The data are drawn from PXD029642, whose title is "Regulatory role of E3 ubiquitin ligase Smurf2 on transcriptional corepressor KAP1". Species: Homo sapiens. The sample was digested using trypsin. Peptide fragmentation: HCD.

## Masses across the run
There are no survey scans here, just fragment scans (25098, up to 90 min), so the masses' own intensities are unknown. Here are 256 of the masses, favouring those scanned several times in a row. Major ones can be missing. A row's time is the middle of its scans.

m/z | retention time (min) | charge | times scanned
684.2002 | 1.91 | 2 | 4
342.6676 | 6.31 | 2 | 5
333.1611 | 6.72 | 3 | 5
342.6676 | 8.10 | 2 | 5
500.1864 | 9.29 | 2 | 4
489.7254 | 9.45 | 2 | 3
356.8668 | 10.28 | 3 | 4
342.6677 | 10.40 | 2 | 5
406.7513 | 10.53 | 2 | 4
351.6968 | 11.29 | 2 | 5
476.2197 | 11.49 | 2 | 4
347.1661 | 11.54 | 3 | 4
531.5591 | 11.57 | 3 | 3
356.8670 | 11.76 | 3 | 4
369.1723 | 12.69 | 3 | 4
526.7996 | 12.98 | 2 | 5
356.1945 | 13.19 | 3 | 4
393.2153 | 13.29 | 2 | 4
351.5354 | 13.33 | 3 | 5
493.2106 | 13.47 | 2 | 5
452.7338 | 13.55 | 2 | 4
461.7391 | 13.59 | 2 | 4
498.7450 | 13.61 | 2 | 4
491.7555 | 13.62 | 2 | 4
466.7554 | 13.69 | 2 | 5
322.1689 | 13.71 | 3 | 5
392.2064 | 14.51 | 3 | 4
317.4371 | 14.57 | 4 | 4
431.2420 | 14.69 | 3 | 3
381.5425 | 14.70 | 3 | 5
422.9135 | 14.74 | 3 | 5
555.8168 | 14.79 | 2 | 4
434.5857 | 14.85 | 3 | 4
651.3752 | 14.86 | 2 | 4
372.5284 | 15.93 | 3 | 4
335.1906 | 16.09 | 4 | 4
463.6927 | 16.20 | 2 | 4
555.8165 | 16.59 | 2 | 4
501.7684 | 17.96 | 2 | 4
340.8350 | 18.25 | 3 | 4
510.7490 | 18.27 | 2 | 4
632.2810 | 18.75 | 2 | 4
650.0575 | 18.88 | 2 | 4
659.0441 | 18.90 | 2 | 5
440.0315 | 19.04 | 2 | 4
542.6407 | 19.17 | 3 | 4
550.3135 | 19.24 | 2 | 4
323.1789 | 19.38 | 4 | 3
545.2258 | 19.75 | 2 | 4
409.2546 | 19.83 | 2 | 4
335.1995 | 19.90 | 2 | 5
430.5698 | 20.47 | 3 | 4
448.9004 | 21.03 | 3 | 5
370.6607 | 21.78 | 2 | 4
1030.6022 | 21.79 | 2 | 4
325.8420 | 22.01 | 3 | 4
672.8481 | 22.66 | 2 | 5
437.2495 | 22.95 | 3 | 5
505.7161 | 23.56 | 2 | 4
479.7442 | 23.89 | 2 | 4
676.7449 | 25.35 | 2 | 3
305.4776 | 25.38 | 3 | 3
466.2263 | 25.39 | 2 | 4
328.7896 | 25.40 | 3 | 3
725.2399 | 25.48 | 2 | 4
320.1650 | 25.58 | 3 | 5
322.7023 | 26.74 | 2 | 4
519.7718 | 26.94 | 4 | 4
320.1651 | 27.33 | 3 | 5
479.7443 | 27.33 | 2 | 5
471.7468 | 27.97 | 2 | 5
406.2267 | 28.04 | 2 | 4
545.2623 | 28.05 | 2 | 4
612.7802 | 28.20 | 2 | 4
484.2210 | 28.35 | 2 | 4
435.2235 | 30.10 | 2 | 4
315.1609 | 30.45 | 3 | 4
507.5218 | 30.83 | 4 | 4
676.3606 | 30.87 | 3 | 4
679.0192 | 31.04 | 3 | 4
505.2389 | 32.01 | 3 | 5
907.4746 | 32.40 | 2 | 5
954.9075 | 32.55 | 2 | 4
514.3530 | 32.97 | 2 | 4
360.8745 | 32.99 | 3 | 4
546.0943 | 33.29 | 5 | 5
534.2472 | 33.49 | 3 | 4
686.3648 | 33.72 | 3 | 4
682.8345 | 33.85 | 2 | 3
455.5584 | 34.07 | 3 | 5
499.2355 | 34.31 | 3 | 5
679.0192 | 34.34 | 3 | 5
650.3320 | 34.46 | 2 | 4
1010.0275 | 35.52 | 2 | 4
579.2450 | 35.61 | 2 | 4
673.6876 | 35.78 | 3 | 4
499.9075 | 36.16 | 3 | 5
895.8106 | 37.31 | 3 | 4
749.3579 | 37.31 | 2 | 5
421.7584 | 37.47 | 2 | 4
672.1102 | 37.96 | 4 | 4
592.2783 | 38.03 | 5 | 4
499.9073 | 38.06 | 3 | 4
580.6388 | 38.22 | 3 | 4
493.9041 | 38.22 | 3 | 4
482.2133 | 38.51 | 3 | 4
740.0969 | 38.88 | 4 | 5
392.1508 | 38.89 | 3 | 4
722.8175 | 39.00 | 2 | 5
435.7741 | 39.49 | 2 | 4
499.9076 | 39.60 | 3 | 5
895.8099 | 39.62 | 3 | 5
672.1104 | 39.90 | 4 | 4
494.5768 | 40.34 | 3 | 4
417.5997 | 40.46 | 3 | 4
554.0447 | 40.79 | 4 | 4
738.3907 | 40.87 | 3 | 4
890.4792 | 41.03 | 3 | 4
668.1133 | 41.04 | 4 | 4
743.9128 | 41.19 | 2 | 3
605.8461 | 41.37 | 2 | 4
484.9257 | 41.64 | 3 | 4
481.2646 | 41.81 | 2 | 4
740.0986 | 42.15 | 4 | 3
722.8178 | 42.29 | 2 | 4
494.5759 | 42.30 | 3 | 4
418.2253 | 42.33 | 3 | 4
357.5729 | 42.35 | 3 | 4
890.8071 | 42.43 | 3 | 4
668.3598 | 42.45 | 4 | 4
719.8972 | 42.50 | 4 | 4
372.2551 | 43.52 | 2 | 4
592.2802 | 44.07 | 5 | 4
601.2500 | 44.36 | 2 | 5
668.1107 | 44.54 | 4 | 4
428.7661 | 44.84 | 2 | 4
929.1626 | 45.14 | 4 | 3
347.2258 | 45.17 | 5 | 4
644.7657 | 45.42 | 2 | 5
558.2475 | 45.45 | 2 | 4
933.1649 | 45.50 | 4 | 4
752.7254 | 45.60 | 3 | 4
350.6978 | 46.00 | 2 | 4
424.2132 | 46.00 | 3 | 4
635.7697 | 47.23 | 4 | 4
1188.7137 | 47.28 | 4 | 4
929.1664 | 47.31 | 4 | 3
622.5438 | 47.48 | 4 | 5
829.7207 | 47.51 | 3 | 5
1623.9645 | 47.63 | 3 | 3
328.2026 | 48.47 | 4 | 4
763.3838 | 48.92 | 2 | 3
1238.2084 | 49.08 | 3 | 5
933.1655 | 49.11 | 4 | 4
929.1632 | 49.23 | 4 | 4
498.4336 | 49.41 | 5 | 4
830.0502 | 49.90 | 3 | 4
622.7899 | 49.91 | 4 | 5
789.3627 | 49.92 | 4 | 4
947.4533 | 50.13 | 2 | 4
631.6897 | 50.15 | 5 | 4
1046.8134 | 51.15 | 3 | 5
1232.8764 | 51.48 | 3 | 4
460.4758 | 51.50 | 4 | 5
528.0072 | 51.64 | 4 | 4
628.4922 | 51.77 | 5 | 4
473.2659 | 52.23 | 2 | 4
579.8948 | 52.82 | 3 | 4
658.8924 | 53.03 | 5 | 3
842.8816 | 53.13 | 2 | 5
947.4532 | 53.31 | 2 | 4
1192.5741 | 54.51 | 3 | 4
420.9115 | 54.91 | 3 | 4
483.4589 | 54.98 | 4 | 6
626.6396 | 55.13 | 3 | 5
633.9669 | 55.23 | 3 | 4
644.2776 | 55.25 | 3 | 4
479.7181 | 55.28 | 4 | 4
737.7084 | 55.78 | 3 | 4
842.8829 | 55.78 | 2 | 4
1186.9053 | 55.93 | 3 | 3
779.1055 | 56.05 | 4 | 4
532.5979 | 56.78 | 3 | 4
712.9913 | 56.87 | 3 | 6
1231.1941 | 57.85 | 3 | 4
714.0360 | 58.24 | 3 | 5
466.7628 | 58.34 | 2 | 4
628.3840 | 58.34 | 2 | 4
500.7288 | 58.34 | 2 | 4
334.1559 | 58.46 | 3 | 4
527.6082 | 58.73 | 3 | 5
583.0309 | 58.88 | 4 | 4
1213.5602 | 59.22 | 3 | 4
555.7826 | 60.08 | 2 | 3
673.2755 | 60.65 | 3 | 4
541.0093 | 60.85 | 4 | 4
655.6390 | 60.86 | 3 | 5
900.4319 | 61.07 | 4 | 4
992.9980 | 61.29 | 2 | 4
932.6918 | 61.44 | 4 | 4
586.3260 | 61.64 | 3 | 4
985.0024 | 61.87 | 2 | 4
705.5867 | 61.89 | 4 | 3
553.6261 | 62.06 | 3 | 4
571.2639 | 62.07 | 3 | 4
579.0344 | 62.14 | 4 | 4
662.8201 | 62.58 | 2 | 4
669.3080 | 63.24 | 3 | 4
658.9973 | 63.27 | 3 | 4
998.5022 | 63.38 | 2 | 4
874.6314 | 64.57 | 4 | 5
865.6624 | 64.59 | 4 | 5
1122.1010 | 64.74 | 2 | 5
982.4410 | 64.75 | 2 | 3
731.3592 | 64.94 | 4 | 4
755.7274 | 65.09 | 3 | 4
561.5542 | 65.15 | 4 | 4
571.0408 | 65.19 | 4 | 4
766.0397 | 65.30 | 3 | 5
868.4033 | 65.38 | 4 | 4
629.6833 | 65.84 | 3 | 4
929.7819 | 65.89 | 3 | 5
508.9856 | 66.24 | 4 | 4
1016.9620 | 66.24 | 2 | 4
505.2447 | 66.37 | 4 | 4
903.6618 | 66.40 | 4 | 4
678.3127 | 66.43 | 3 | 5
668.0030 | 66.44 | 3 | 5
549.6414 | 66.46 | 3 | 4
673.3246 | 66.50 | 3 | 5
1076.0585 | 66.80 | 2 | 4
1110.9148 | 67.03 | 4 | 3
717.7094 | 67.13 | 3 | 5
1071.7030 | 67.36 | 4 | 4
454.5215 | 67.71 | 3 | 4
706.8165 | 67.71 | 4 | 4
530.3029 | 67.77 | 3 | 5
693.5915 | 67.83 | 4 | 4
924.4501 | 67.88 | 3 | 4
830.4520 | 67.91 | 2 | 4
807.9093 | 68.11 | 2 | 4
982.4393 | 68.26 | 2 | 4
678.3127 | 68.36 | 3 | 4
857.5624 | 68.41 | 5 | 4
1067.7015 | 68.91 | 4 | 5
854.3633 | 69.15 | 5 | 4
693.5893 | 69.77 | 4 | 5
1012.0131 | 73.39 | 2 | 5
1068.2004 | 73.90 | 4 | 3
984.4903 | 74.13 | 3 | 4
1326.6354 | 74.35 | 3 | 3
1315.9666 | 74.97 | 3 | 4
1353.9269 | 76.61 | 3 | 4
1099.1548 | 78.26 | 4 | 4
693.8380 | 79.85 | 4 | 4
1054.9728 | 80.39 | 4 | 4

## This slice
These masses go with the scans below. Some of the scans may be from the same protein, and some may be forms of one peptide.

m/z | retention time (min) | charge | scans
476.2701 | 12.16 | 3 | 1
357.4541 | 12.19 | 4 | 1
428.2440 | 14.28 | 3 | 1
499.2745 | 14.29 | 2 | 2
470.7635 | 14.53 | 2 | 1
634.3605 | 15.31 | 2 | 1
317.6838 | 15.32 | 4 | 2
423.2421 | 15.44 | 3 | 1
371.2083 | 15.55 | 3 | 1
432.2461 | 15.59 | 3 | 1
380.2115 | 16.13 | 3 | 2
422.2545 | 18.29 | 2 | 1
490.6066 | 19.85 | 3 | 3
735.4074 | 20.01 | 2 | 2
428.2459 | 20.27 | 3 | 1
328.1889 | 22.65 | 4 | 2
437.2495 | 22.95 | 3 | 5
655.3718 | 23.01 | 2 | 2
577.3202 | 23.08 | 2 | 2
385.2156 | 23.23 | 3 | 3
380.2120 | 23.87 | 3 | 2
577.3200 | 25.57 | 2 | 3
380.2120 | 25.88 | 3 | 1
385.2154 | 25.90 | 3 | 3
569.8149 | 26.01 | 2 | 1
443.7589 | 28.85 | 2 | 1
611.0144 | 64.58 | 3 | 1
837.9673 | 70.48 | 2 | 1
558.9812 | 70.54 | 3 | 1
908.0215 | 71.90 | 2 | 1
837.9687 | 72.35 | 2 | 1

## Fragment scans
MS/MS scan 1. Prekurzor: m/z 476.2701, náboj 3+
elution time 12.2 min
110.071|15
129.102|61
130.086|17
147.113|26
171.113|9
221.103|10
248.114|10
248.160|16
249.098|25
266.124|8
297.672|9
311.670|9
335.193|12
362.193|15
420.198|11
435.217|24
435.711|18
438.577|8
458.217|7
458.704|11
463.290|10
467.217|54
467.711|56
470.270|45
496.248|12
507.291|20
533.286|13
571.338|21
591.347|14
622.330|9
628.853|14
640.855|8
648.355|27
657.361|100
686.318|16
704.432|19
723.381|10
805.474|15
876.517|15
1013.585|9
Match: LGDKHATLQKSTK (99%)
Source protein: Transcription intermediary factor 1-beta (TRIM28, Q13263)
Marked peaks: y1 +K at 147.11, y2 +T at 248.16, y3 +S at 335.19, y4 +K at 463.29, y5 +Q at 591.35, y6 +L at 704.43, y7 +T at 805.47, y8 +A at 876.52, y9 +H at 1013.59, y9++ at 507.29, y10++ +K at 571.34, y11++ +D at 628.85, y12++ +G at 657.36, y12+++ at 438.58, b2 +LG at 171.11, b6 at 622.33, b6++ at 311.67, b7 +T at 723.38, b7++ at 362.19, b12++ at 640.86, y1-H2O at 129.10, y1-NH3 at 130.09, y12-H2O++ at 648.36, b5-H2O at 533.29, parent-H2O+++ at 470.27, immonium H at 110.07

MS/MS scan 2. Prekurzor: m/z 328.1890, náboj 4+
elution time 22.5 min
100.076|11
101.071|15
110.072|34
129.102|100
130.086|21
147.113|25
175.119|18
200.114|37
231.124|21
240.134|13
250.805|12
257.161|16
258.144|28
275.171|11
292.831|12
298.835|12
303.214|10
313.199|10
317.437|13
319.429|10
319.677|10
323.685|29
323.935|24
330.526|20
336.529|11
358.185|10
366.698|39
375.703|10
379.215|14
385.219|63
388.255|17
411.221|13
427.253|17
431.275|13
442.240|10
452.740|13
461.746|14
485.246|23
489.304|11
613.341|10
Match: (+43.01)-RLGDKHATLQK (75%); alternatively RLGDK(+43.01)HATLQK (5%); alternatively another sequence or form (20%)
The site of the modification is ambiguous.
Source protein: Transcription intermediary factor 1-beta (TRIM28, Q13263)
Marked peaks under the best match: y1 +K at 147.11, y2 +Q at 275.17, y3 +L at 388.26, y4 +T at 489.30, b1 +(+43.01)-R at 200.11, b2 +L at 313.20, b4 +GD at 485.25, b5 +K at 613.34, b6++ +H at 375.70, b6+++ at 250.81, b7++ +A at 411.22, b8++ +T at 461.75, y1-H2O at 129.10, y1-NH3 at 130.09, y2-H2O at 257.16, y2-NH3 at 258.14, b6-H2O++ at 366.70, b8-H2O++ at 452.74, parent-H2O++++ at 323.69, parent-NH3++++ at 323.94, immonium Q at 101.07, immonium H at 110.07

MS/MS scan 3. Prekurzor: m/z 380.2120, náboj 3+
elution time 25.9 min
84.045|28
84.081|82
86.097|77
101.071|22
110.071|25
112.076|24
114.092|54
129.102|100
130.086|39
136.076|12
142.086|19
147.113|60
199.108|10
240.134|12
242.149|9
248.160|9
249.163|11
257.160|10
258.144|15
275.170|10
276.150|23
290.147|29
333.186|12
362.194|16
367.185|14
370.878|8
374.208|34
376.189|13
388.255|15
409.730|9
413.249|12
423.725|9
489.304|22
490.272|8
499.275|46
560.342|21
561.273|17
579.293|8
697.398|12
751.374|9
Match: (+27.99)-LGDKHATLQK (85%); alternatively another sequence or form (15%)
Source protein: Transcription intermediary factor 1-beta (TRIM28, Q13263)
Marked peaks: y1 +K at 147.11, y2 +Q at 275.17, y3 +L at 388.26, y4 +T at 489.30, y5 +A at 560.34, y6 +H at 697.40, y7++ +K at 413.25, y9++ +GD at 499.28, y9+++ at 333.19, b1 +(+27.99)-L at 142.09, b2 +G at 199.11, b5 +DKH at 579.29, b5++ at 290.15, b7 +AT at 751.37, b7++ at 376.19, y1-H2O at 129.10, y1-NH3 at 130.09, y2-H2O at 257.16, y2-NH3 at 258.14, y9-H2O++ at 490.27, b5-H2O at 561.27, b7-H2O++ at 367.19, b8-H2O++ at 423.73, a1 at 114.09, parent-H2O+++ at 374.21, internal-LQ at 242.15, immonium Q-NH3 at 84.05, immonium K-NH3 at 84.08, immonium L/I at 86.10, immonium Q at 101.07, immonium H at 110.07

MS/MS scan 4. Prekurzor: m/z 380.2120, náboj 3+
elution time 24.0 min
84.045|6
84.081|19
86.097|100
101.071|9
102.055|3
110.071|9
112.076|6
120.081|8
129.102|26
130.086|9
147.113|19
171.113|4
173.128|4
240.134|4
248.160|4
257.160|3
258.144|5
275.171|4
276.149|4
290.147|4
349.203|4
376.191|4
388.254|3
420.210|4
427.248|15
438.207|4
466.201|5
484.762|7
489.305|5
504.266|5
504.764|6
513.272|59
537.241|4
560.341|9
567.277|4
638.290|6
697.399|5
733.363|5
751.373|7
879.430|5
The same precursor as scan 3, but 2 min earlier. A modification may sit on another residue here, which would move the fragments between the two sites. Shared peaks include scan 3's b7, b7++, y1, y2, y3, y4, y5 and y6.
Match: LGDK(+27.99)HATLQK (90%)
Source protein: Transcription intermediary factor 1-beta (TRIM28, Q13263)
Marked peaks: y1 +K at 147.11, y2 +Q at 275.17, y3 +L at 388.25, y4 +T at 489.31, y5 +A at 560.34, y6 +H at 697.40, y6++ at 349.20, y7++ +K(+27.99) at 427.25, y8++ +D at 484.76, y9++ +G at 513.27, b2 +LG at 171.11, b5++ +DK(+27.99)H at 290.15, b7 +AT at 751.37, b7++ at 376.19, y1-H2O at 129.10, y1-NH3 at 130.09, y2-H2O at 257.16, y9-H2O++ at 504.27, y9-NH3++ at 504.76, b7-H2O at 733.36, a3 at 258.14, internal-GDK(+27.99)H at 466.20, immonium Q-NH3 at 84.05, immonium K-NH3 at 84.08, immonium L/I at 86.10, immonium Q at 101.07, immonium H at 110.07

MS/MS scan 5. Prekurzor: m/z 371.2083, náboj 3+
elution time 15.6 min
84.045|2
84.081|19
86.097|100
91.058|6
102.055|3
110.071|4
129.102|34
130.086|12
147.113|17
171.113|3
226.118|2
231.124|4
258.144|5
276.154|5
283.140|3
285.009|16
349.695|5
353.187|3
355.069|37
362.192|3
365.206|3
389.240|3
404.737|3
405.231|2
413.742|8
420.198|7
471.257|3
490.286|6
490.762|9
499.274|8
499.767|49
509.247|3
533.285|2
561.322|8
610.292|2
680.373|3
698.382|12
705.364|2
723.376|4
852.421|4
Compared with scan 4, this peptide measures about 27.01 Da lighter. Recurring here: that scan's b2 and y1. Shifted by that mass, divided by the ion's charge: that scan's y7++ to 413.74, y8++ to 471.26, y9++ to 499.77.
Match: LGDKHATLQ(+0.98)K (99%)
Source protein: Transcription intermediary factor 1-beta (TRIM28, Q13263)
Marked peaks: y1 +K at 147.11, y2 +Q(+0.98) at 276.15, y3 +L at 389.24, y4 +T at 490.29, y5 +A at 561.32, y6 +H at 698.38, y6++ at 349.70, y7++ +K at 413.74, y8++ +D at 471.26, y9++ +G at 499.77, b2 +LG at 171.11, b7 at 723.38, b7++ at 362.19, y1-H2O at 129.10, y1-NH3 at 130.09, y6-H2O at 680.37, y7-H2O++ at 404.74, y7-NH3++ at 405.23, y9-H2O++ at 490.76, b5-H2O at 533.29, b7-H2O at 705.36, b7-H2O++ at 353.19, a3 at 258.14, parent-H2O+++ at 365.21, immonium K-NH3 at 84.08, immonium L/I at 86.10, immonium H at 110.07

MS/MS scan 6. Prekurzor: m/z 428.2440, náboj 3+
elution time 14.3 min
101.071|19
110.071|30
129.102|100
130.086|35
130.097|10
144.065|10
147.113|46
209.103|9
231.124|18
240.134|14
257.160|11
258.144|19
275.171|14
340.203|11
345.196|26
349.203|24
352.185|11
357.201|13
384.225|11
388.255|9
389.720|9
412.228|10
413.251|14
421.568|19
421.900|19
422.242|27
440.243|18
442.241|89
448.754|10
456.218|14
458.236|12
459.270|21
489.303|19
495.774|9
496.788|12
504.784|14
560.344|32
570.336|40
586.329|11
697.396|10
Match: unidentified

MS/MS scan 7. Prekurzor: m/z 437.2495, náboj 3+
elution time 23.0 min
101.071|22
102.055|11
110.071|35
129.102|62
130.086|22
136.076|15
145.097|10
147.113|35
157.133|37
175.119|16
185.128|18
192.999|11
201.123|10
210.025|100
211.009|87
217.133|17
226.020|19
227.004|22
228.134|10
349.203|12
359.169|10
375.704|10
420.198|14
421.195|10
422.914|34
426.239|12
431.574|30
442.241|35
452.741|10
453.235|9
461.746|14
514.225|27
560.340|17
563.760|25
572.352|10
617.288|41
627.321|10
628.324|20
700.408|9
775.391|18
Against scan 3, this peptide measures about 171.11 Da heavier. Recurring here: that scan's y1 and y5. Shifted by that mass, divided by the ion's charge: that scan's b5++ to 375.70 (b6++ here), b7++ to 461.75 (b8++ here).
Match: RLGDK(+43.01)HATLQK (85%); alternatively another sequence or form (15%)
Source protein: Transcription intermediary factor 1-beta (TRIM28, Q13263)
Marked peaks: y1 +K at 147.11, y5 at 560.34, y6++ +H at 349.20, b4 at 442.24, b6++ +K(+43.01)H at 375.70, b8++ +AT at 461.75, y1-H2O at 129.10, y1-NH3 at 130.09, y7-NH3++ at 426.24, b8-H2O++ at 452.74, b8-NH3++ at 453.24, parent-NH3+++ at 431.57, immonium Q at 101.07, immonium H at 110.07

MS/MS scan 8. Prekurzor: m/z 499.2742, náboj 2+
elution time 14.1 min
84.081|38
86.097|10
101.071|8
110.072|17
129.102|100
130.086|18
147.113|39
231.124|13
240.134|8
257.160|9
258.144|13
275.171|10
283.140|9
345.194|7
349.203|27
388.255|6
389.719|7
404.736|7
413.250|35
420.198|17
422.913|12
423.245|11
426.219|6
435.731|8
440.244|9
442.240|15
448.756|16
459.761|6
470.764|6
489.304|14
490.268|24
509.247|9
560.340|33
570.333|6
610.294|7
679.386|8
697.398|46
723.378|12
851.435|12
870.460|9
Compared with scan 1, the neutral mass is about 429.25 Da lighter. Recurring here: that scan's y1. Moved by the same mass, divided by the ion's charge: scan 1's b12++ to 426.22 (b8++ here), y6 to 275.17 (y2 here).
Match: GDKHATLQK (99%)
Source protein: Transcription intermediary factor 1-beta (TRIM28, Q13263)
Marked peaks: y1 +K at 147.11, y2 +Q at 275.17, y3 +L at 388.26, y4 +T at 489.30, y5 +A at 560.34, y6 +H at 697.40, y6++ at 349.20, y7++ +K at 413.25, y8++ +D at 470.76, b5 at 509.25, b6 +T at 610.29, b7 +L at 723.38, b8 +Q at 851.44, b8++ at 426.22, y1-H2O at 129.10, y1-NH3 at 130.09, y2-H2O at 257.16, y2-NH3 at 258.14, y6-H2O at 679.39, y7-NH3++ at 404.74, b3-H2O at 283.14, b4-H2O at 420.20, parent-H2O++ at 490.27, immonium K-NH3 at 84.08, immonium L/I at 86.10, immonium Q at 101.07, immonium H at 110.07

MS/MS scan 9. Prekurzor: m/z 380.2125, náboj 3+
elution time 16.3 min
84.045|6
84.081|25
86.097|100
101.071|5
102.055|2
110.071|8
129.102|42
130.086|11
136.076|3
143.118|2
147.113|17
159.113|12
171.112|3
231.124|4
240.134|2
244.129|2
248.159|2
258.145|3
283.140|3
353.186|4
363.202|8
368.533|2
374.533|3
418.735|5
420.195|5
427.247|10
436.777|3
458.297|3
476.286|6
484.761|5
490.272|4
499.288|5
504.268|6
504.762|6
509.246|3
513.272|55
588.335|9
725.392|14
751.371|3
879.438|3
Same precursor as scan 4, but 8 min earlier. A modification may sit on another residue here, which would move the fragments between the two sites. Recurring here: that scan's b2, b7, y1, y7++, y8++ and y9++.
Match: LGDKHAT(+27.99)LQK (90%)
Source protein: Transcription intermediary factor 1-beta (TRIM28, Q13263)
Marked peaks: y1 +K at 147.11, y5 at 588.34, y6 +H at 725.39, y6++ at 363.20, y7++ +K at 427.25, y8++ +D at 484.76, y9++ +G at 513.27, b2 +LG at 171.11, b7 at 751.37, y1-H2O at 129.10, y1-NH3 at 130.09, y4-H2O at 499.29, y7-NH3++ at 418.74, y9-H2O++ at 504.27, y9-NH3++ at 504.76, a2 at 143.12, a3 at 258.15, parent-NH3+++ at 374.53, internal-DK at 244.13, immonium Q-NH3 at 84.05, immonium K-NH3 at 84.08, immonium L/I at 86.10, immonium Q at 101.07, immonium H at 110.07

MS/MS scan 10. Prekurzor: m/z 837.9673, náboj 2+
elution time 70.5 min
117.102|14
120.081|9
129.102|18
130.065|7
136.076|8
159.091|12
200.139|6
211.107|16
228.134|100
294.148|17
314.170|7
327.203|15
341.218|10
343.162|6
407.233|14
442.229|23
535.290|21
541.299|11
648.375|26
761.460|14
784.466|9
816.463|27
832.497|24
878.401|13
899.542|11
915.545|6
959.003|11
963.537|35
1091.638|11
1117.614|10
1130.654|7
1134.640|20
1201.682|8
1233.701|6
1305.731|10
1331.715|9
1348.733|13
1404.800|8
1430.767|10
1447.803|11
Match: VQVDVK(+43.01)MAILQIM(+15.99)K (90%)
Source protein: Transcription intermediary factor 1-beta (TRIM28, Q13263)
Marked peaks: y2 +M(+15.99)K at 294.15, y3 +I at 407.23, y4 +Q at 535.29, y5 +L at 648.38, y6 +I at 761.46, y7 +A at 832.50, y8 +M at 963.54, y9 +K(+43.01) at 1134.64, y10 +V at 1233.70, y11 +D at 1348.73, y12 +V at 1447.80, b2 +VQ at 228.13, b3 +V at 327.20, b4 +D at 442.23, b5 +V at 541.30, y1-H2O at 129.10, y8-CH4SO at 899.54, y9-NH3 at 1117.61, y11-NH3 at 1331.72, y12-NH3 at 1430.77, b2-NH3 at 211.11, a2 at 200.14, internal-VDV at 314.17, internal-QVD at 343.16

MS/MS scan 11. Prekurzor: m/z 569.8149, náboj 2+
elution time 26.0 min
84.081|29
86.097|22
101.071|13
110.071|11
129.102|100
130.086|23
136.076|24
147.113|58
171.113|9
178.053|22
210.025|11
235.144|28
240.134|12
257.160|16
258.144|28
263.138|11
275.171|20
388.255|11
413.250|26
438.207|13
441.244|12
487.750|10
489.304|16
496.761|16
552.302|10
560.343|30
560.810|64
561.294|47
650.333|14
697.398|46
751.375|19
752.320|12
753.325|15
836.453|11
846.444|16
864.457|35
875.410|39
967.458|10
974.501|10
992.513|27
The same neutral mass as scan 3, at another charge and at about the same time. The peaks in common include that scan's b7, y1, y2, y3, y4, y5, y6 and y7++.
Match: (+27.99)-LGDKHATLQK (80%); alternatively another sequence or form (20%)
Source protein: Transcription intermediary factor 1-beta (TRIM28, Q13263), if the peptide is right
Marked peaks: y1 +K at 147.11, y2 +Q at 275.17, y3 +L at 388.26, y4 +T at 489.30, y5 +A at 560.34, y6 +H at 697.40, y7++ +K at 413.25, b7 at 751.38, b8 +L at 864.46, b9 +Q at 992.51, b9++ at 496.76, y1-H2O at 129.10, y1-NH3 at 130.09, y2-H2O at 257.16, y2-NH3 at 258.14, b8-H2O at 846.44, b9-H2O at 974.50, a2 at 171.11, parent-H2O++ at 560.81, internal-GDKH at 438.21, immonium K-NH3 at 84.08, immonium L/I at 86.10, immonium Q at 101.07, immonium H at 110.07

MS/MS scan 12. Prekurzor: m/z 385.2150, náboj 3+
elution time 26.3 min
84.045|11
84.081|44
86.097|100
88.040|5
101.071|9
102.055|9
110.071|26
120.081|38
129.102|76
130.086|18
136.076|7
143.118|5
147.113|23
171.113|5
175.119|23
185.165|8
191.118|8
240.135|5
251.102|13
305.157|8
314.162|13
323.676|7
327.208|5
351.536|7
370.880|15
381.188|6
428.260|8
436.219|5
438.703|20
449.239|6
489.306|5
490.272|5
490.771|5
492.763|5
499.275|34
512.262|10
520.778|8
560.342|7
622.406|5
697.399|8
Relative to scan 9, this peptide measures about 15.01 Da heavier. Recurring here: that scan's b2 and y1. Shifted by that mass, divided by the ion's charge: that scan's y9++ to 520.78.
Match: LGDK(+43.01)HATLQK (60%); alternatively (+43.01)-LGDKHATLQK (25%); alternatively another sequence or form (15%)
The site of the modification is ambiguous.
Source protein: Transcription intermediary factor 1-beta (TRIM28, Q13263)
Marked peaks under the best match: y1 +K at 147.11, y4 +TLQ at 489.31, y5 +A at 560.34, y6 +H at 697.40, y9++ +GDK(+43.01) at 520.78, b2 +LG at 171.11, y1-H2O at 129.10, y1-NH3 at 130.09, y9-NH3++ at 512.26, a2 at 143.12, immonium Q-NH3 at 84.05, immonium K-NH3 at 84.08, immonium L/I at 86.10, immonium D at 88.04, immonium Q at 101.07, immonium H at 110.07

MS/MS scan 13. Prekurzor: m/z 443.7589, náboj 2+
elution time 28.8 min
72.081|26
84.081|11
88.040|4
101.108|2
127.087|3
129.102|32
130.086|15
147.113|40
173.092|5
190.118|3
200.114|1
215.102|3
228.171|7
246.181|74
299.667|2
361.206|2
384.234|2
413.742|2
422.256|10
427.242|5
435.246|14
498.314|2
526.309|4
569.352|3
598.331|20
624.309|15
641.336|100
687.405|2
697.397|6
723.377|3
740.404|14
Match: (+43.01)-RVQVDVK (90%)
Source protein: Transcription intermediary factor 1-beta (TRIM28, Q13263)
Marked peaks: y1 +K at 147.11, y2 +V at 246.18, y3 +D at 361.21, y6 +VQV at 687.41, b1 +(+43.01)-R at 200.11, b3 +VQ at 427.24, b4 +V at 526.31, b5 +D at 641.34, b6 +V at 740.40, y1-H2O at 129.10, y1-NH3 at 130.09, y2-H2O at 228.17, b5-NH3 at 624.31, b6-NH3 at 723.38, a4 at 498.31, parent-NH3++ at 435.25, internal-VD at 215.10, immonium V at 72.08, immonium K-NH3 at 84.08, immonium D at 88.04, immonium K at 101.11

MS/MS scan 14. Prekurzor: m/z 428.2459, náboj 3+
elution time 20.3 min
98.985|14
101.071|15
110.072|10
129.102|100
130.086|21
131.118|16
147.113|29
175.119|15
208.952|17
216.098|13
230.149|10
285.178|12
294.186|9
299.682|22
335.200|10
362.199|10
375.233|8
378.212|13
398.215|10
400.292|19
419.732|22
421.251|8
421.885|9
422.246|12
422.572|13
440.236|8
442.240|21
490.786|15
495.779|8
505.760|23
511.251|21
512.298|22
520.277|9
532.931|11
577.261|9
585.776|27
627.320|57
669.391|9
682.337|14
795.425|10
Match: RLGDKH(+15.99)ATLQK (40%); alternatively another sequence or form (60%)
Source protein: Transcription intermediary factor 1-beta (TRIM28, Q13263), if the peptide is right
Marked peaks: y1 +K at 147.11, y7++ at 421.25, b4 at 442.24, b6++ +KH(+15.99) at 362.20, y1-H2O at 129.10, y1-NH3 at 130.09, b9-H2O++ at 495.78, parent-H2O+++ at 422.25, parent-NH3+++ at 422.57, immonium Q at 101.07, immonium H at 110.07

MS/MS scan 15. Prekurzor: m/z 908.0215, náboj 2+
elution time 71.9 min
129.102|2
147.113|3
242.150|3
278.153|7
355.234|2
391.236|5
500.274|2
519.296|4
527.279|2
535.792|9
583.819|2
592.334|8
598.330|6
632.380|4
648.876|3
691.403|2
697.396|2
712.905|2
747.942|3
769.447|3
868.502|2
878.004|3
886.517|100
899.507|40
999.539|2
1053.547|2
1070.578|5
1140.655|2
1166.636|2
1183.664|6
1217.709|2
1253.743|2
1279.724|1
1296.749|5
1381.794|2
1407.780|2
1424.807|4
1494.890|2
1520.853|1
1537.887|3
Match: RVQVDVK(+43.01)MAILQIMK (90%)
Source protein: Transcription intermediary factor 1-beta (TRIM28, Q13263)
Marked peaks: y1 +K at 147.11, y2 +M at 278.15, y3 +I at 391.24, y4 +Q at 519.30, y5 +L at 632.38, y10 at 1217.71, b5 at 598.33, b6 +V at 697.40, b7 +K(+43.01) at 868.50, b8 +M at 999.54, b8++ at 500.27, b9 +A at 1070.58, b9++ at 535.79, b10 +I at 1183.66, b10++ at 592.33, b11 +L at 1296.75, b11++ at 648.88, b12 +Q at 1424.81, b12++ at 712.91, b13 +I at 1537.89, b13++ at 769.45, y1-H2O at 129.10, b9-NH3 at 1053.55, b9-NH3++ at 527.28, b10-NH3 at 1166.64, b10-NH3++ at 583.82, b11-NH3 at 1279.72, b12-NH3 at 1407.78, b13-NH3 at 1520.85, parent-NH3++ at 899.51, internal-LQ at 242.15, internal-ILQ at 355.23

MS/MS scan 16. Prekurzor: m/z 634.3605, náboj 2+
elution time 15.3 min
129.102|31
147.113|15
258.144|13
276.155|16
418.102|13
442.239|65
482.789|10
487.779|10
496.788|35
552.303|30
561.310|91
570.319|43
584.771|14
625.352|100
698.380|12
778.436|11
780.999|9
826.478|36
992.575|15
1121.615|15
Against scan 5, the neutral mass is about 156.10 Da heavier. Recurring here: scan 5's y1, y2 and y6.
Match: RLGDKHATLQ(+0.98)K (99%)
Source protein: Transcription intermediary factor 1-beta (TRIM28, Q13263)
Marked peaks: y1 +K at 147.11, y2 +Q(+0.98) at 276.16, y6 at 698.38, y7 +K at 826.48, b4 at 442.24, b7 +KHA at 778.44, b9 +TL at 992.58, b9++ at 496.79, b10 +Q(+0.98) at 1121.62, b10++ at 561.31, y1-H2O at 129.10, y2-H2O at 258.14, b9-H2O++ at 487.78, b10-H2O++ at 552.30, parent-H2O++ at 625.35

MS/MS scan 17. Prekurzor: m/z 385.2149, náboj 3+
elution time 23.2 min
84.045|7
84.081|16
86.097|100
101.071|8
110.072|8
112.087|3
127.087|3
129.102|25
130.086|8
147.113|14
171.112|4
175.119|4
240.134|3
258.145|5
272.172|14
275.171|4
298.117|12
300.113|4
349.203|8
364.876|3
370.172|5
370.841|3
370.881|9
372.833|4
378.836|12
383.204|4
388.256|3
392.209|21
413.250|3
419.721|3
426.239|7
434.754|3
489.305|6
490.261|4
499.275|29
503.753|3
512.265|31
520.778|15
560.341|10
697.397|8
Against scan 7, the neutral mass is about 156.10 Da lighter. Recurring here: that scan's y1, y5 and y6++.
Match: LGDK(+43.01)HATLQK (80%); alternatively (+43.01)-LGDKHATLQK (10%)
The site of the modification is ambiguous.
Source protein: Transcription intermediary factor 1-beta (TRIM28, Q13263)
Marked peaks under the best match: y1 +K at 147.11, y2 +Q at 275.17, y3 +L at 388.26, y4 +T at 489.31, y5 +A at 560.34, y6 +H at 697.40, y6++ at 349.20, y7++ +K(+43.01) at 434.75, y9++ +GD at 520.78, b2 +LG at 171.11, y1-H2O at 129.10, y1-NH3 at 130.09, y7-NH3++ at 426.24, y9-NH3++ at 512.27, a3 at 258.15, immonium Q-NH3 at 84.05, immonium K-NH3 at 84.08, immonium L/I at 86.10, immonium Q at 101.07, immonium H at 110.07

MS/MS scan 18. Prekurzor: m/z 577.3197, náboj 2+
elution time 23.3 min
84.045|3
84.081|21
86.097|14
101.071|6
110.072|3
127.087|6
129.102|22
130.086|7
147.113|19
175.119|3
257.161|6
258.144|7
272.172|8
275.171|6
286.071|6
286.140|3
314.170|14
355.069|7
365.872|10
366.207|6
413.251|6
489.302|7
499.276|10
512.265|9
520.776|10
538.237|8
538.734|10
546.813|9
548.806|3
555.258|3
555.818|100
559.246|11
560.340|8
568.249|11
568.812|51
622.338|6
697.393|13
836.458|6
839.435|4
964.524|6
Compared with scan 3, the neutral mass is about 15.01 Da heavier. Shared peaks include that scan's y1, y2, y4, y5, y6, y7++ and y9++.
Match: (+43.01)-LGDKHATLQK (65%); alternatively LGDK(+43.01)HATLQK (20%); alternatively another sequence or form (15%)
The site of the modification is ambiguous.
Source protein: Transcription intermediary factor 1-beta (TRIM28, Q13263)
Marked peaks under the best match: y1 +K at 147.11, y2 +Q at 275.17, y4 +TL at 489.30, y5 +A at 560.34, y6 +H at 697.39, y7++ +K at 413.25, y9++ +GD at 499.28, y1-NH3 at 130.09, y2-H2O at 257.16, y2-NH3 at 258.14, a1 at 129.10, parent-NH3++ at 568.81, immonium Q-NH3 at 84.05, immonium K-NH3 at 84.08, immonium L/I at 86.10, immonium Q at 101.07, immonium H at 110.07

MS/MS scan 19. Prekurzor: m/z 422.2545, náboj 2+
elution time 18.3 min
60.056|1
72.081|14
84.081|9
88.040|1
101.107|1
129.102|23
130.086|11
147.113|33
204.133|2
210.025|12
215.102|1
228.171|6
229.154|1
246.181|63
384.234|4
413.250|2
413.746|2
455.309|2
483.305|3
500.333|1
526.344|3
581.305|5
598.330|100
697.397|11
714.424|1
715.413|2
Against scan 13, the neutral mass is about 43.01 Da lighter. Shared peaks include that scan's y1 and y2. Shifted by that mass: that scan's b3 to 384.23, b4 to 483.31, b5 to 598.33, b6 to 697.40.
Match: RVQVDVK (99%)
Source protein: Transcription intermediary factor 1-beta (TRIM28, Q13263)
Marked peaks: y1 +K at 147.11, y2 +V at 246.18, b3 +RVQ at 384.23, b4 +V at 483.31, b5 +D at 598.33, b6 +V at 697.40, y1-H2O at 129.10, y1-NH3 at 130.09, y2-H2O at 228.17, y2-NH3 at 229.15, b5-NH3 at 581.31, a4 at 455.31, parent-H2O++ at 413.25, parent-NH3++ at 413.75, internal-VD at 215.10, immonium V at 72.08, immonium K-NH3 at 84.08, immonium D at 88.04, immonium K at 101.11

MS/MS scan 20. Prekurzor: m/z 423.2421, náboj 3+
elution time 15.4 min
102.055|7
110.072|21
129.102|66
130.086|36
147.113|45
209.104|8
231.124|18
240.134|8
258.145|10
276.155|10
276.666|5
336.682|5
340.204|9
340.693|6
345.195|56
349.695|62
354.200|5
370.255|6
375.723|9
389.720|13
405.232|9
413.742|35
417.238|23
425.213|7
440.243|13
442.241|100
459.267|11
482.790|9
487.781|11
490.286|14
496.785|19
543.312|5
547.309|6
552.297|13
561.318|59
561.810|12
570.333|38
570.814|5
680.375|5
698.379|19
The same neutral mass as scan 16, at another charge and at about the same time. Shared peaks include scan 16's b4, b9++, y1, y2 and y6.
Match: RLGDKHATLQ(+0.98)K (99%)
Source protein: Transcription intermediary factor 1-beta (TRIM28, Q13263)
Marked peaks: y1 +K at 147.11, y2 +Q(+0.98) at 276.16, y4 +TL at 490.29, y5 +A at 561.32, y6 +H at 698.38, y6++ at 349.70, y7++ +K at 413.74, b4 at 442.24, b5 +K at 570.33, b6++ +H at 354.20, b7++ +A at 389.72, b8++ +T at 440.24, b9++ +L at 496.79, y1-H2O at 129.10, y1-NH3 at 130.09, y2-H2O at 258.15, y5-H2O at 543.31, y6-H2O at 680.38, y6-H2O++ at 340.69, y7-NH3++ at 405.23, b4-NH3 at 425.21, b5-H2O++ at 276.67, b6-H2O++ at 345.20, b9-H2O++ at 487.78, b10-H2O++ at 552.30, parent-H2O+++ at 417.24, internal-HA at 209.10, immonium H at 110.07

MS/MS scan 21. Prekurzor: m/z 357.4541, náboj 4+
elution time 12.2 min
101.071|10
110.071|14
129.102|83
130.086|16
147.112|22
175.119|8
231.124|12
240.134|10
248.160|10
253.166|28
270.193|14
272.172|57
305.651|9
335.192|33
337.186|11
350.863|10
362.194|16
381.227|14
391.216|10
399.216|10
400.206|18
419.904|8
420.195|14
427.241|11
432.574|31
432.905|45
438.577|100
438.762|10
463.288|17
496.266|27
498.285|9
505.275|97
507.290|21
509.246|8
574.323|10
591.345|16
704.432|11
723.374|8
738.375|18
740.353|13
Same neutral mass as scan 1, at another charge and at about the same time. Recurring here: scan 1's y1, y2, y3, y4, y5, y6, y9++ and y12+++.
Match: LGDKHATLQKSTK (99%)
Source protein: Transcription intermediary factor 1-beta (TRIM28, Q13263)
Marked peaks: y1 +K at 147.11, y2 +T at 248.16, y3 +S at 335.19, y4 +K at 463.29, y5 +Q at 591.35, y6 +L at 704.43, y8++ +AT at 438.76, y9++ +H at 507.29, y10+++ +K at 381.23, y12+++ +GD at 438.58, b7 at 723.37, b7++ at 362.19, y1-H2O at 129.10, y1-NH3 at 130.09, y5-NH3 at 574.32, y9-H2O++ at 498.29, immonium Q at 101.07, immonium H at 110.07

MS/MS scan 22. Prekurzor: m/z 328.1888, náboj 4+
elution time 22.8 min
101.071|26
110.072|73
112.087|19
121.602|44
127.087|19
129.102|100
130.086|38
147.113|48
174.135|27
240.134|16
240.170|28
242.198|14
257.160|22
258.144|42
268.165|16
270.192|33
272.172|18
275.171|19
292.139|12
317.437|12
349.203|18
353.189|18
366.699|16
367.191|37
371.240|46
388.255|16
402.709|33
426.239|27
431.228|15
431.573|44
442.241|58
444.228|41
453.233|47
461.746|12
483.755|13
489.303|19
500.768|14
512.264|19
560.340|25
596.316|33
The same neutral mass as scan 7, in a different charge state and at about the same time. The peaks in common include scan 7's b4, b8++, y1, y5 and y6++.
Match: RLGDK(+43.01)HATLQK (85%); alternatively another sequence or form (15%)
Source protein: Transcription intermediary factor 1-beta (TRIM28, Q13263)
Marked peaks: y1 +K at 147.11, y2 +Q at 275.17, y3 +L at 388.26, y4 +T at 489.30, y5 +A at 560.34, y6++ +H at 349.20, b2 +RL at 270.19, b4 +GD at 442.24, b8++ at 461.75, y1-H2O at 129.10, y1-NH3 at 130.09, y2-H2O at 257.16, y2-NH3 at 258.14, y7-NH3++ at 426.24, y8-NH3++ at 483.76, y9-NH3++ at 512.26, b2-NH3++ at 127.09, b5-NH3 at 596.32, b6-H2O++ at 366.70, b6-NH3++ at 367.19, b7-NH3++ at 402.71, b8-NH3++ at 453.23, a2 at 242.20, immonium Q at 101.07, immonium H at 110.07, immonium R-NH3 at 112.09

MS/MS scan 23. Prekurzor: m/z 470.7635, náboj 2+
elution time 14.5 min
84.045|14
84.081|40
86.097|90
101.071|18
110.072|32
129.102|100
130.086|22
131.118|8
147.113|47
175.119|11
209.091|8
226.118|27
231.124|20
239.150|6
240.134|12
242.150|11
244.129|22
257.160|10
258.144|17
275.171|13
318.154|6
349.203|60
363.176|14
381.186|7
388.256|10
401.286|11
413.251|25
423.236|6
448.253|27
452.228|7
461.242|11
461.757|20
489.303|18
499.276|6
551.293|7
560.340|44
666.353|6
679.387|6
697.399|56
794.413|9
Compared with scan 8, the neutral mass is about 57.02 Da lighter. The peaks in common include that scan's y1, y2, y3, y4, y5, y6, y6++ and y7++. Shifted by that mass: scan 8's b5 to 452.23 (b4 here), b7 to 666.35 (b6 here), b8 to 794.41 (b7 here).
Match: DKHATLQK (99%)
Source protein: Transcription intermediary factor 1-beta (TRIM28, Q13263)
Marked peaks: y1 +K at 147.11, y2 +Q at 275.17, y3 +L at 388.26, y4 +T at 489.30, y5 +A at 560.34, y6 +H at 697.40, y6++ at 349.20, y7++ +K at 413.25, b2 +DK at 244.13, b3 +H at 381.19, b4 +A at 452.23, b6 +TL at 666.35, b7 +Q at 794.41, y1-H2O at 129.10, y1-NH3 at 130.09, y2-H2O at 257.16, y2-NH3 at 258.14, y6-H2O at 679.39, b2-H2O at 226.12, b3-H2O at 363.18, parent-H2O++ at 461.76, internal-LQ at 242.15, internal-HATL at 423.24, immonium Q-NH3 at 84.05, immonium K-NH3 at 84.08, immonium L/I at 86.10, immonium Q at 101.07, immonium H at 110.07

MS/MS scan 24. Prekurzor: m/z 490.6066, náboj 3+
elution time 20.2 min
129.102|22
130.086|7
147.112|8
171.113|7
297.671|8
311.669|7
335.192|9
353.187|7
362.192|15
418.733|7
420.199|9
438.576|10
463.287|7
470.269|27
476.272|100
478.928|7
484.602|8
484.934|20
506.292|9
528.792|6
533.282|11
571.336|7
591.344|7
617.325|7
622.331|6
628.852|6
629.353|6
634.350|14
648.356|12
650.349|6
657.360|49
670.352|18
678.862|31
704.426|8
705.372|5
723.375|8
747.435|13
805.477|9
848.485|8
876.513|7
Against scan 1, the neutral mass is about 43.01 Da heavier. Recurring here: that scan's b2, b6, b6++, b7, b7++, y1 and y3. Shifted by that mass, divided by the ion's charge: scan 1's y4 to 506.29, y5 to 634.35, y6 to 747.44, y7 to 848.49, y9++ to 528.79.
Match: LGDKHATLQK(+43.01)STK (90%)
Source protein: Transcription intermediary factor 1-beta (TRIM28, Q13263)
Marked peaks: y1 +K at 147.11, y3 +ST at 335.19, y4 +K(+43.01) at 506.29, y5 +Q at 634.35, y6 +L at 747.44, y7 +T at 848.49, y9++ +HA at 528.79, y11++ +DK at 650.35, y12++ +G at 678.86, b2 +LG at 171.11, b6 at 622.33, b6++ at 311.67, b7 +T at 723.38, b7++ at 362.19, b8++ +L at 418.73, y1-H2O at 129.10, y1-NH3 at 130.09, y5-NH3 at 617.33, y12-NH3++ at 670.35, b5-H2O at 533.28, b7-H2O at 705.37, b7-H2O++ at 353.19, parent-H2O+++ at 484.60, parent-NH3+++ at 484.93

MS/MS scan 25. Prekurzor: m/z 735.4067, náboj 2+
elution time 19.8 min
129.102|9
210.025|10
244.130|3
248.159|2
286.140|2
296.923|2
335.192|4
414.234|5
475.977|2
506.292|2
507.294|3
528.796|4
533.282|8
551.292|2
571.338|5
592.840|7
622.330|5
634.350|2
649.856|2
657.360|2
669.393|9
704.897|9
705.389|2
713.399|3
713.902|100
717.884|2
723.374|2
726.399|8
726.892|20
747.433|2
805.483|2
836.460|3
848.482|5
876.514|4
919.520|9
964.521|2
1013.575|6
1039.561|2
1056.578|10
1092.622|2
The same neutral mass as scan 24, in a different charge state and at about the same time. Shared peaks include scan 24's b6, b7, y3, y4, y5, y6, y7 and y9++.
Match: LGDKHATLQK(+43.01)STK (90%)
Source protein: Transcription intermediary factor 1-beta (TRIM28, Q13263)
Marked peaks: y2 +TK at 248.16, y3 +S at 335.19, y4 +K(+43.01) at 506.29, y5 +Q at 634.35, y6 +L at 747.43, y7 +T at 848.48, y8 +A at 919.52, y9 +H at 1056.58, y9++ at 528.80, y10++ +K at 592.84, b3 +LGD at 286.14, b4 +K at 414.23, b5 +H at 551.29, b6 +A at 622.33, b7 +T at 723.37, b8 +L at 836.46, b9 +Q at 964.52, y1-H2O at 129.10, b5-H2O at 533.28, parent-H2O++ at 726.40, parent-NH3++ at 726.89

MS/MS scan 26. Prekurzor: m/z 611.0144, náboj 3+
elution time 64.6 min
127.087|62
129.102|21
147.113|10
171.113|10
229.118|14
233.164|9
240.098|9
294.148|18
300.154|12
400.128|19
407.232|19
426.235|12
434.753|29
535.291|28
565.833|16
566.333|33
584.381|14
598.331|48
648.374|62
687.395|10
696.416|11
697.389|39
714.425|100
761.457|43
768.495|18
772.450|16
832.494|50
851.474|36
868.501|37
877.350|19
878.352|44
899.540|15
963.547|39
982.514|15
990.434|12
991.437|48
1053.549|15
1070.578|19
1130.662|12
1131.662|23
Against scan 15, this peptide measures about 15.99 Da heavier. Shared peaks include scan 15's b5, b7, b9 and y1. Moved by the same mass: that scan's y2 to 294.15, y3 to 407.23, y4 to 535.29, y5 to 648.37.
Match: RVQVDVK(+43.01)MAILQIM(+15.99)K (90%)
Source protein: Transcription intermediary factor 1-beta (TRIM28, Q13263)
Marked peaks: y1 +K at 147.11, y2 +M(+15.99) at 294.15, y3 +I at 407.23, y4 +Q at 535.29, y5 +L at 648.37, y6 +I at 761.46, y7 +A at 832.49, b5 at 598.33, b7 +VK(+43.01) at 868.50, b7++ at 434.75, b9 +MA at 1070.58, y1-H2O at 129.10, y7-CH4SO at 768.50, y8-CH4SO at 899.54, b7-NH3 at 851.47, b8-NH3 at 982.51, b9-NH3 at 1053.55

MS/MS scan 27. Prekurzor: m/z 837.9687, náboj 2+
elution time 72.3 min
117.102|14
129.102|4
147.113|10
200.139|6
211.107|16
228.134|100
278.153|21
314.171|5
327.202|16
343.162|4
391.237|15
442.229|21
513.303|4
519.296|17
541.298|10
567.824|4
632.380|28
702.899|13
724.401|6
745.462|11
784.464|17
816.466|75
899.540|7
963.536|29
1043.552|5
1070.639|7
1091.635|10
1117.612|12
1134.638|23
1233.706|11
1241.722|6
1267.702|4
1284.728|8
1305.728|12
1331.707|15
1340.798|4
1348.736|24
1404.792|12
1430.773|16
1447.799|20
Same precursor as scan 10, but 2 min later. A modification may sit on another residue here, which would move the fragments between the two sites. Recurring here: that scan's b3, b4, b5, y8, y9, y10, y11 and y12.
Match: VQVDVK(+43.01)M(+15.99)AILQIMK (90%)
Source protein: Transcription intermediary factor 1-beta (TRIM28, Q13263)
Marked peaks: y1 +K at 147.11, y2 +M at 278.15, y3 +I at 391.24, y4 +Q at 519.30, y5 +L at 632.38, y6 +I at 745.46, y8 +M(+15.99)A at 963.54, y9 +K(+43.01) at 1134.64, y9++ at 567.82, y10 +V at 1233.71, y11 +D at 1348.74, y12 +V at 1447.80, y12++ at 724.40, b2 +VQ at 228.13, b3 +V at 327.20, b4 +D at 442.23, b5 +V at 541.30, b9 at 1043.55, y1-H2O at 129.10, y8-CH4SO at 899.54, y9-CH4SO at 1070.64, y9-NH3 at 1117.61, y11-CH4SO at 1284.73, y11-NH3 at 1331.71, y12-NH3 at 1430.77, b2-NH3 at 211.11, a2 at 200.14, a5 at 513.30, internal-VDV at 314.17, internal-QVD at 343.16

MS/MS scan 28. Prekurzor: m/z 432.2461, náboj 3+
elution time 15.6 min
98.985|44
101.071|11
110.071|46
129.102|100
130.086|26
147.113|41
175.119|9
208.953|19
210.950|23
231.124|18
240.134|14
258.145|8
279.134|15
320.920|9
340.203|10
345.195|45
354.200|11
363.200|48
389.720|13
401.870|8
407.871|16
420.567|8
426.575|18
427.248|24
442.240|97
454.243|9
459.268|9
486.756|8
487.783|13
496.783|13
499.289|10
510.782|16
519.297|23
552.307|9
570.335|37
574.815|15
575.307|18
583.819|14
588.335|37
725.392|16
Compared with scan 9, the neutral mass is about 156.10 Da heavier. Shared peaks include that scan's y1, y5, y6, y6++ and y7++.
Match: RLGDKHAT(+27.99)LQK (90%)
Source protein: Transcription intermediary factor 1-beta (TRIM28, Q13263)
Marked peaks: y1 +K at 147.11, y5 at 588.34, y6 +H at 725.39, y6++ at 363.20, y7++ +K at 427.25, b4 at 442.24, b5 +K at 570.34, b6++ +H at 354.20, b7++ +A at 389.72, b8++ +T(+27.99) at 454.24, b9++ +L at 510.78, b10++ +Q at 574.82, y1-H2O at 129.10, y1-NH3 at 130.09, y2-NH3 at 258.15, y4-H2O at 499.29, b6-H2O++ at 345.20, immonium Q at 101.07, immonium H at 110.07

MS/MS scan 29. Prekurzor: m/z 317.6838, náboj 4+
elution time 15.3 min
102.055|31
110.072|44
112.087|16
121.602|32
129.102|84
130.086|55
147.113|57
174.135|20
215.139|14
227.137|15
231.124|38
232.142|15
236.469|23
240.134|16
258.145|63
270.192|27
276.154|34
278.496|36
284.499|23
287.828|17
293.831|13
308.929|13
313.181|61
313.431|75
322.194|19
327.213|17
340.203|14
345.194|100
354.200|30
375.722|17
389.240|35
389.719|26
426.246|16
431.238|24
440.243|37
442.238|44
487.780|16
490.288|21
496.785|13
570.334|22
Same neutral mass as scan 16, at another charge and at about the same time. Recurring here: scan 16's b4, b9++, y1 and y2.
Match: RLGDKHATLQ(+0.98)K (99%)
Source protein: Transcription intermediary factor 1-beta (TRIM28, Q13263)
Marked peaks: y1 +K at 147.11, y2 +Q(+0.98) at 276.15, y3 +L at 389.24, y4 +T at 490.29, b2 +RL at 270.19, b3 +G at 327.21, b4 +D at 442.24, b5 +K at 570.33, b6++ +H at 354.20, b6+++ at 236.47, b7++ +A at 389.72, b8++ +T at 440.24, b8+++ at 293.83, b9++ +L at 496.79, y1-H2O at 129.10, y1-NH3 at 130.09, y2-H2O at 258.15, b6-H2O++ at 345.19, b8-H2O++ at 431.24, b9-H2O++ at 487.78, parent-H2O++++ at 313.18, internal-TL at 215.14, immonium H at 110.07, immonium R-NH3 at 112.09, parent-H2O++++ iso1 at 313.43

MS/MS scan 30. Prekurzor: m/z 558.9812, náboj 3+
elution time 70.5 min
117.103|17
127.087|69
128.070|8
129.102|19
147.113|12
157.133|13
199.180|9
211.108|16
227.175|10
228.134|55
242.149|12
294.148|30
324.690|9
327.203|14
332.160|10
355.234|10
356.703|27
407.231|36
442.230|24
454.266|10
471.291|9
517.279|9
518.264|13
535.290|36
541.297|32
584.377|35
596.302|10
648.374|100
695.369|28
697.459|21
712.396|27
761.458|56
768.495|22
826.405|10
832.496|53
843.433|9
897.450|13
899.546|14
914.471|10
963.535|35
Same neutral mass as scan 27, at another charge, but 2 min earlier. A modification may sit on another residue here, which would move the fragments between the two sites. The peaks in common include that scan's b2, b3, b4, b5, y1 and y8.
Match: VQVDVK(+43.01)MAILQIM(+15.99)K (90%)
Source protein: Transcription intermediary factor 1-beta (TRIM28, Q13263)
Marked peaks: y1 +K at 147.11, y2 +M(+15.99) at 294.15, y3 +I at 407.23, y4 +Q at 535.29, y5 +L at 648.37, y5++ at 324.69, y6 +I at 761.46, y7 +A at 832.50, y8 +M at 963.54, b2 +VQ at 228.13, b3 +V at 327.20, b4 +D at 442.23, b5 +V at 541.30, b6 +K(+43.01) at 712.40, b6++ at 356.70, b7 +M at 843.43, b8 +A at 914.47, y1-H2O at 129.10, y4-CH4SO at 471.29, y4-H2O at 517.28, y4-NH3 at 518.26, y5-CH4SO at 584.38, y6-CH4SO at 697.46, y7-CH4SO at 768.50, b2-NH3 at 211.11, b6-NH3 at 695.37, b7-NH3 at 826.41, b8-NH3 at 897.45, internal-IL-CO at 199.18, internal-IL at 227.18, internal-LQ at 242.15, internal-ILQ at 355.23

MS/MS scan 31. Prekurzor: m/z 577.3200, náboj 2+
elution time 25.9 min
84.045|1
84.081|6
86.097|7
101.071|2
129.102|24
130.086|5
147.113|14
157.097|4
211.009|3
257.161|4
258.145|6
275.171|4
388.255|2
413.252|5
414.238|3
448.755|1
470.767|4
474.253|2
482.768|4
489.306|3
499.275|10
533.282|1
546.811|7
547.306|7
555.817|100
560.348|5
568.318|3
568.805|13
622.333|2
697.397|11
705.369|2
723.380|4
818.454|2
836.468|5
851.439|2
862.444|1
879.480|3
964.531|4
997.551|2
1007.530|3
Relative to scan 22, this peptide measures about 156.10 Da lighter. Recurring here: that scan's y1, y2, y3, y4 and y5.
Match: (+43.01)-LGDKHATLQK (90%)
Source protein: Transcription intermediary factor 1-beta (TRIM28, Q13263)
Marked peaks: y1 +K at 147.11, y2 +Q at 275.17, y3 +L at 388.26, y4 +T at 489.31, y5 +A at 560.35, y6 +H at 697.40, y7++ +K at 413.25, y8++ +D at 470.77, y9 +G at 997.55, y9++ at 499.28, b1 +(+43.01)-L at 157.10, b8 at 879.48, b9 +Q at 1007.53, y1-NH3 at 130.09, y2-H2O at 257.16, y2-NH3 at 258.15, b8-NH3 at 862.44, a1 at 129.10, parent-H2O++ at 568.32, parent-NH3++ at 568.81, internal-ATLQ at 414.24, immonium Q-NH3 at 84.05, immonium K-NH3 at 84.08, immonium L/I at 86.10, immonium Q at 101.07

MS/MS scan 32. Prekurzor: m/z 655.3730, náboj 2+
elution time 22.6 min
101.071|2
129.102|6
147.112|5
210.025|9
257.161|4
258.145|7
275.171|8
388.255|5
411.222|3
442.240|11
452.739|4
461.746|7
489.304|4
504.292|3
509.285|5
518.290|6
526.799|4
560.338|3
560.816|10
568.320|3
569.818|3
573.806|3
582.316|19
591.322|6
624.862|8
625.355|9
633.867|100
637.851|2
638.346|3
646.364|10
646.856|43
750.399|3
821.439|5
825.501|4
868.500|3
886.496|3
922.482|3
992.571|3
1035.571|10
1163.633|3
Same neutral mass as scan 7, in a different charge state and at about the same time. Shared peaks include that scan's b4, b8++, y1 and y5.
Match: RLGDK(+43.01)HATLQK (85%); alternatively another sequence or form (15%)
Source protein: Transcription intermediary factor 1-beta (TRIM28, Q13263)
Marked peaks: y1 +K at 147.11, y2 +Q at 275.17, y3 +L at 388.26, y4 +T at 489.30, y5 +A at 560.34, y7 +K(+43.01)H at 868.50, b4 at 442.24, b6 +K(+43.01)H at 750.40, b7 +A at 821.44, b7++ at 411.22, b8 +T at 922.48, b8++ at 461.75, b9 +L at 1035.57, b9++ at 518.29, b10 +Q at 1163.63, b10++ at 582.32, y1-H2O at 129.10, y2-H2O at 257.16, y2-NH3 at 258.15, b8-H2O++ at 452.74, b9-H2O++ at 509.29, b10-NH3++ at 573.81, parent-H2O++ at 646.36, parent-NH3++ at 646.86, immonium Q at 101.07

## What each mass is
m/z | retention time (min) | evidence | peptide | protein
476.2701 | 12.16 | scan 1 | LGDKHATLQKSTK | TRIM28
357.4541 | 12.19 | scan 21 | LGDKHATLQKSTK | TRIM28
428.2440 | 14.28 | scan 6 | unknown | -
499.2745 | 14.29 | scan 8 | GDKHATLQK | TRIM28
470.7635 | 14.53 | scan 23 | DKHATLQK | TRIM28
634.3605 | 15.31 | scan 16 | RLGDKHATLQ(+0.98)K | TRIM28
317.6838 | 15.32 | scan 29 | RLGDKHATLQ(+0.98)K | TRIM28
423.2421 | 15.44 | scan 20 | RLGDKHATLQ(+0.98)K | TRIM28
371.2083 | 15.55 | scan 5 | LGDKHATLQ(+0.98)K | TRIM28
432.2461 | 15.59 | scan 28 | RLGDKHAT(+27.99)LQK | TRIM28
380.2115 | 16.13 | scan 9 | LGDKHAT(+27.99)LQK | TRIM28
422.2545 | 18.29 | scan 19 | RVQVDVK | TRIM28
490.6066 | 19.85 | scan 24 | LGDKHATLQK(+43.01)STK | TRIM28
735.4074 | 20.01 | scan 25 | LGDKHATLQK(+43.01)STK | TRIM28
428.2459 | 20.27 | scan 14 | RLGDKH(+15.99)ATLQK (only a guess) | TRIM28, if the peptide is right
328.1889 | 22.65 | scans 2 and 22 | RLGDK(+43.01)HATLQK | TRIM28
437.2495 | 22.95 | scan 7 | RLGDK(+43.01)HATLQK | TRIM28
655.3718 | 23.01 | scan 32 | RLGDK(+43.01)HATLQK | TRIM28
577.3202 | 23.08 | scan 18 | (+43.01)-LGDKHATLQK (site uncertain) | TRIM28
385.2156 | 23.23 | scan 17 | LGDK(+43.01)HATLQK (site uncertain) | TRIM28
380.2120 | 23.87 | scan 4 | LGDK(+27.99)HATLQK | TRIM28
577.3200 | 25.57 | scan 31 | (+43.01)-LGDKHATLQK | TRIM28
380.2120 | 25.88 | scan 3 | (+27.99)-LGDKHATLQK | TRIM28
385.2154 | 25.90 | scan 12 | LGDK(+43.01)HATLQK (site uncertain) | TRIM28
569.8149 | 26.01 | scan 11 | (+27.99)-LGDKHATLQK (uncertain) | TRIM28, if the peptide is right
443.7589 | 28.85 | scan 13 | (+43.01)-RVQVDVK | TRIM28
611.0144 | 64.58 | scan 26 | RVQVDVK(+43.01)MAILQIM(+15.99)K | TRIM28
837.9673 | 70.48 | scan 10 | VQVDVK(+43.01)MAILQIM(+15.99)K | TRIM28
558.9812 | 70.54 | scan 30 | VQVDVK(+43.01)MAILQIM(+15.99)K | TRIM28
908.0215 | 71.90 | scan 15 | RVQVDVK(+43.01)MAILQIMK | TRIM28
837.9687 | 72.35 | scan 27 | VQVDVK(+43.01)M(+15.99)AILQIMK | TRIM28

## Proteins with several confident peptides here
- Scans 1, 2, 3, 4, 5, 7, 8, 9, 10, 12, 13, 15, 16, 17, 18, 19, 20, 21, 22, 23, 24, 25, 26, 27, 28, 29, 30, 31 and 32: 8 peptides of Transcription intermediary factor 1-beta (TRIM28, Q13263). These scans cover residues 262-275 and 290-304 of its 835 residues. Scans 11 and 14 may belong here too.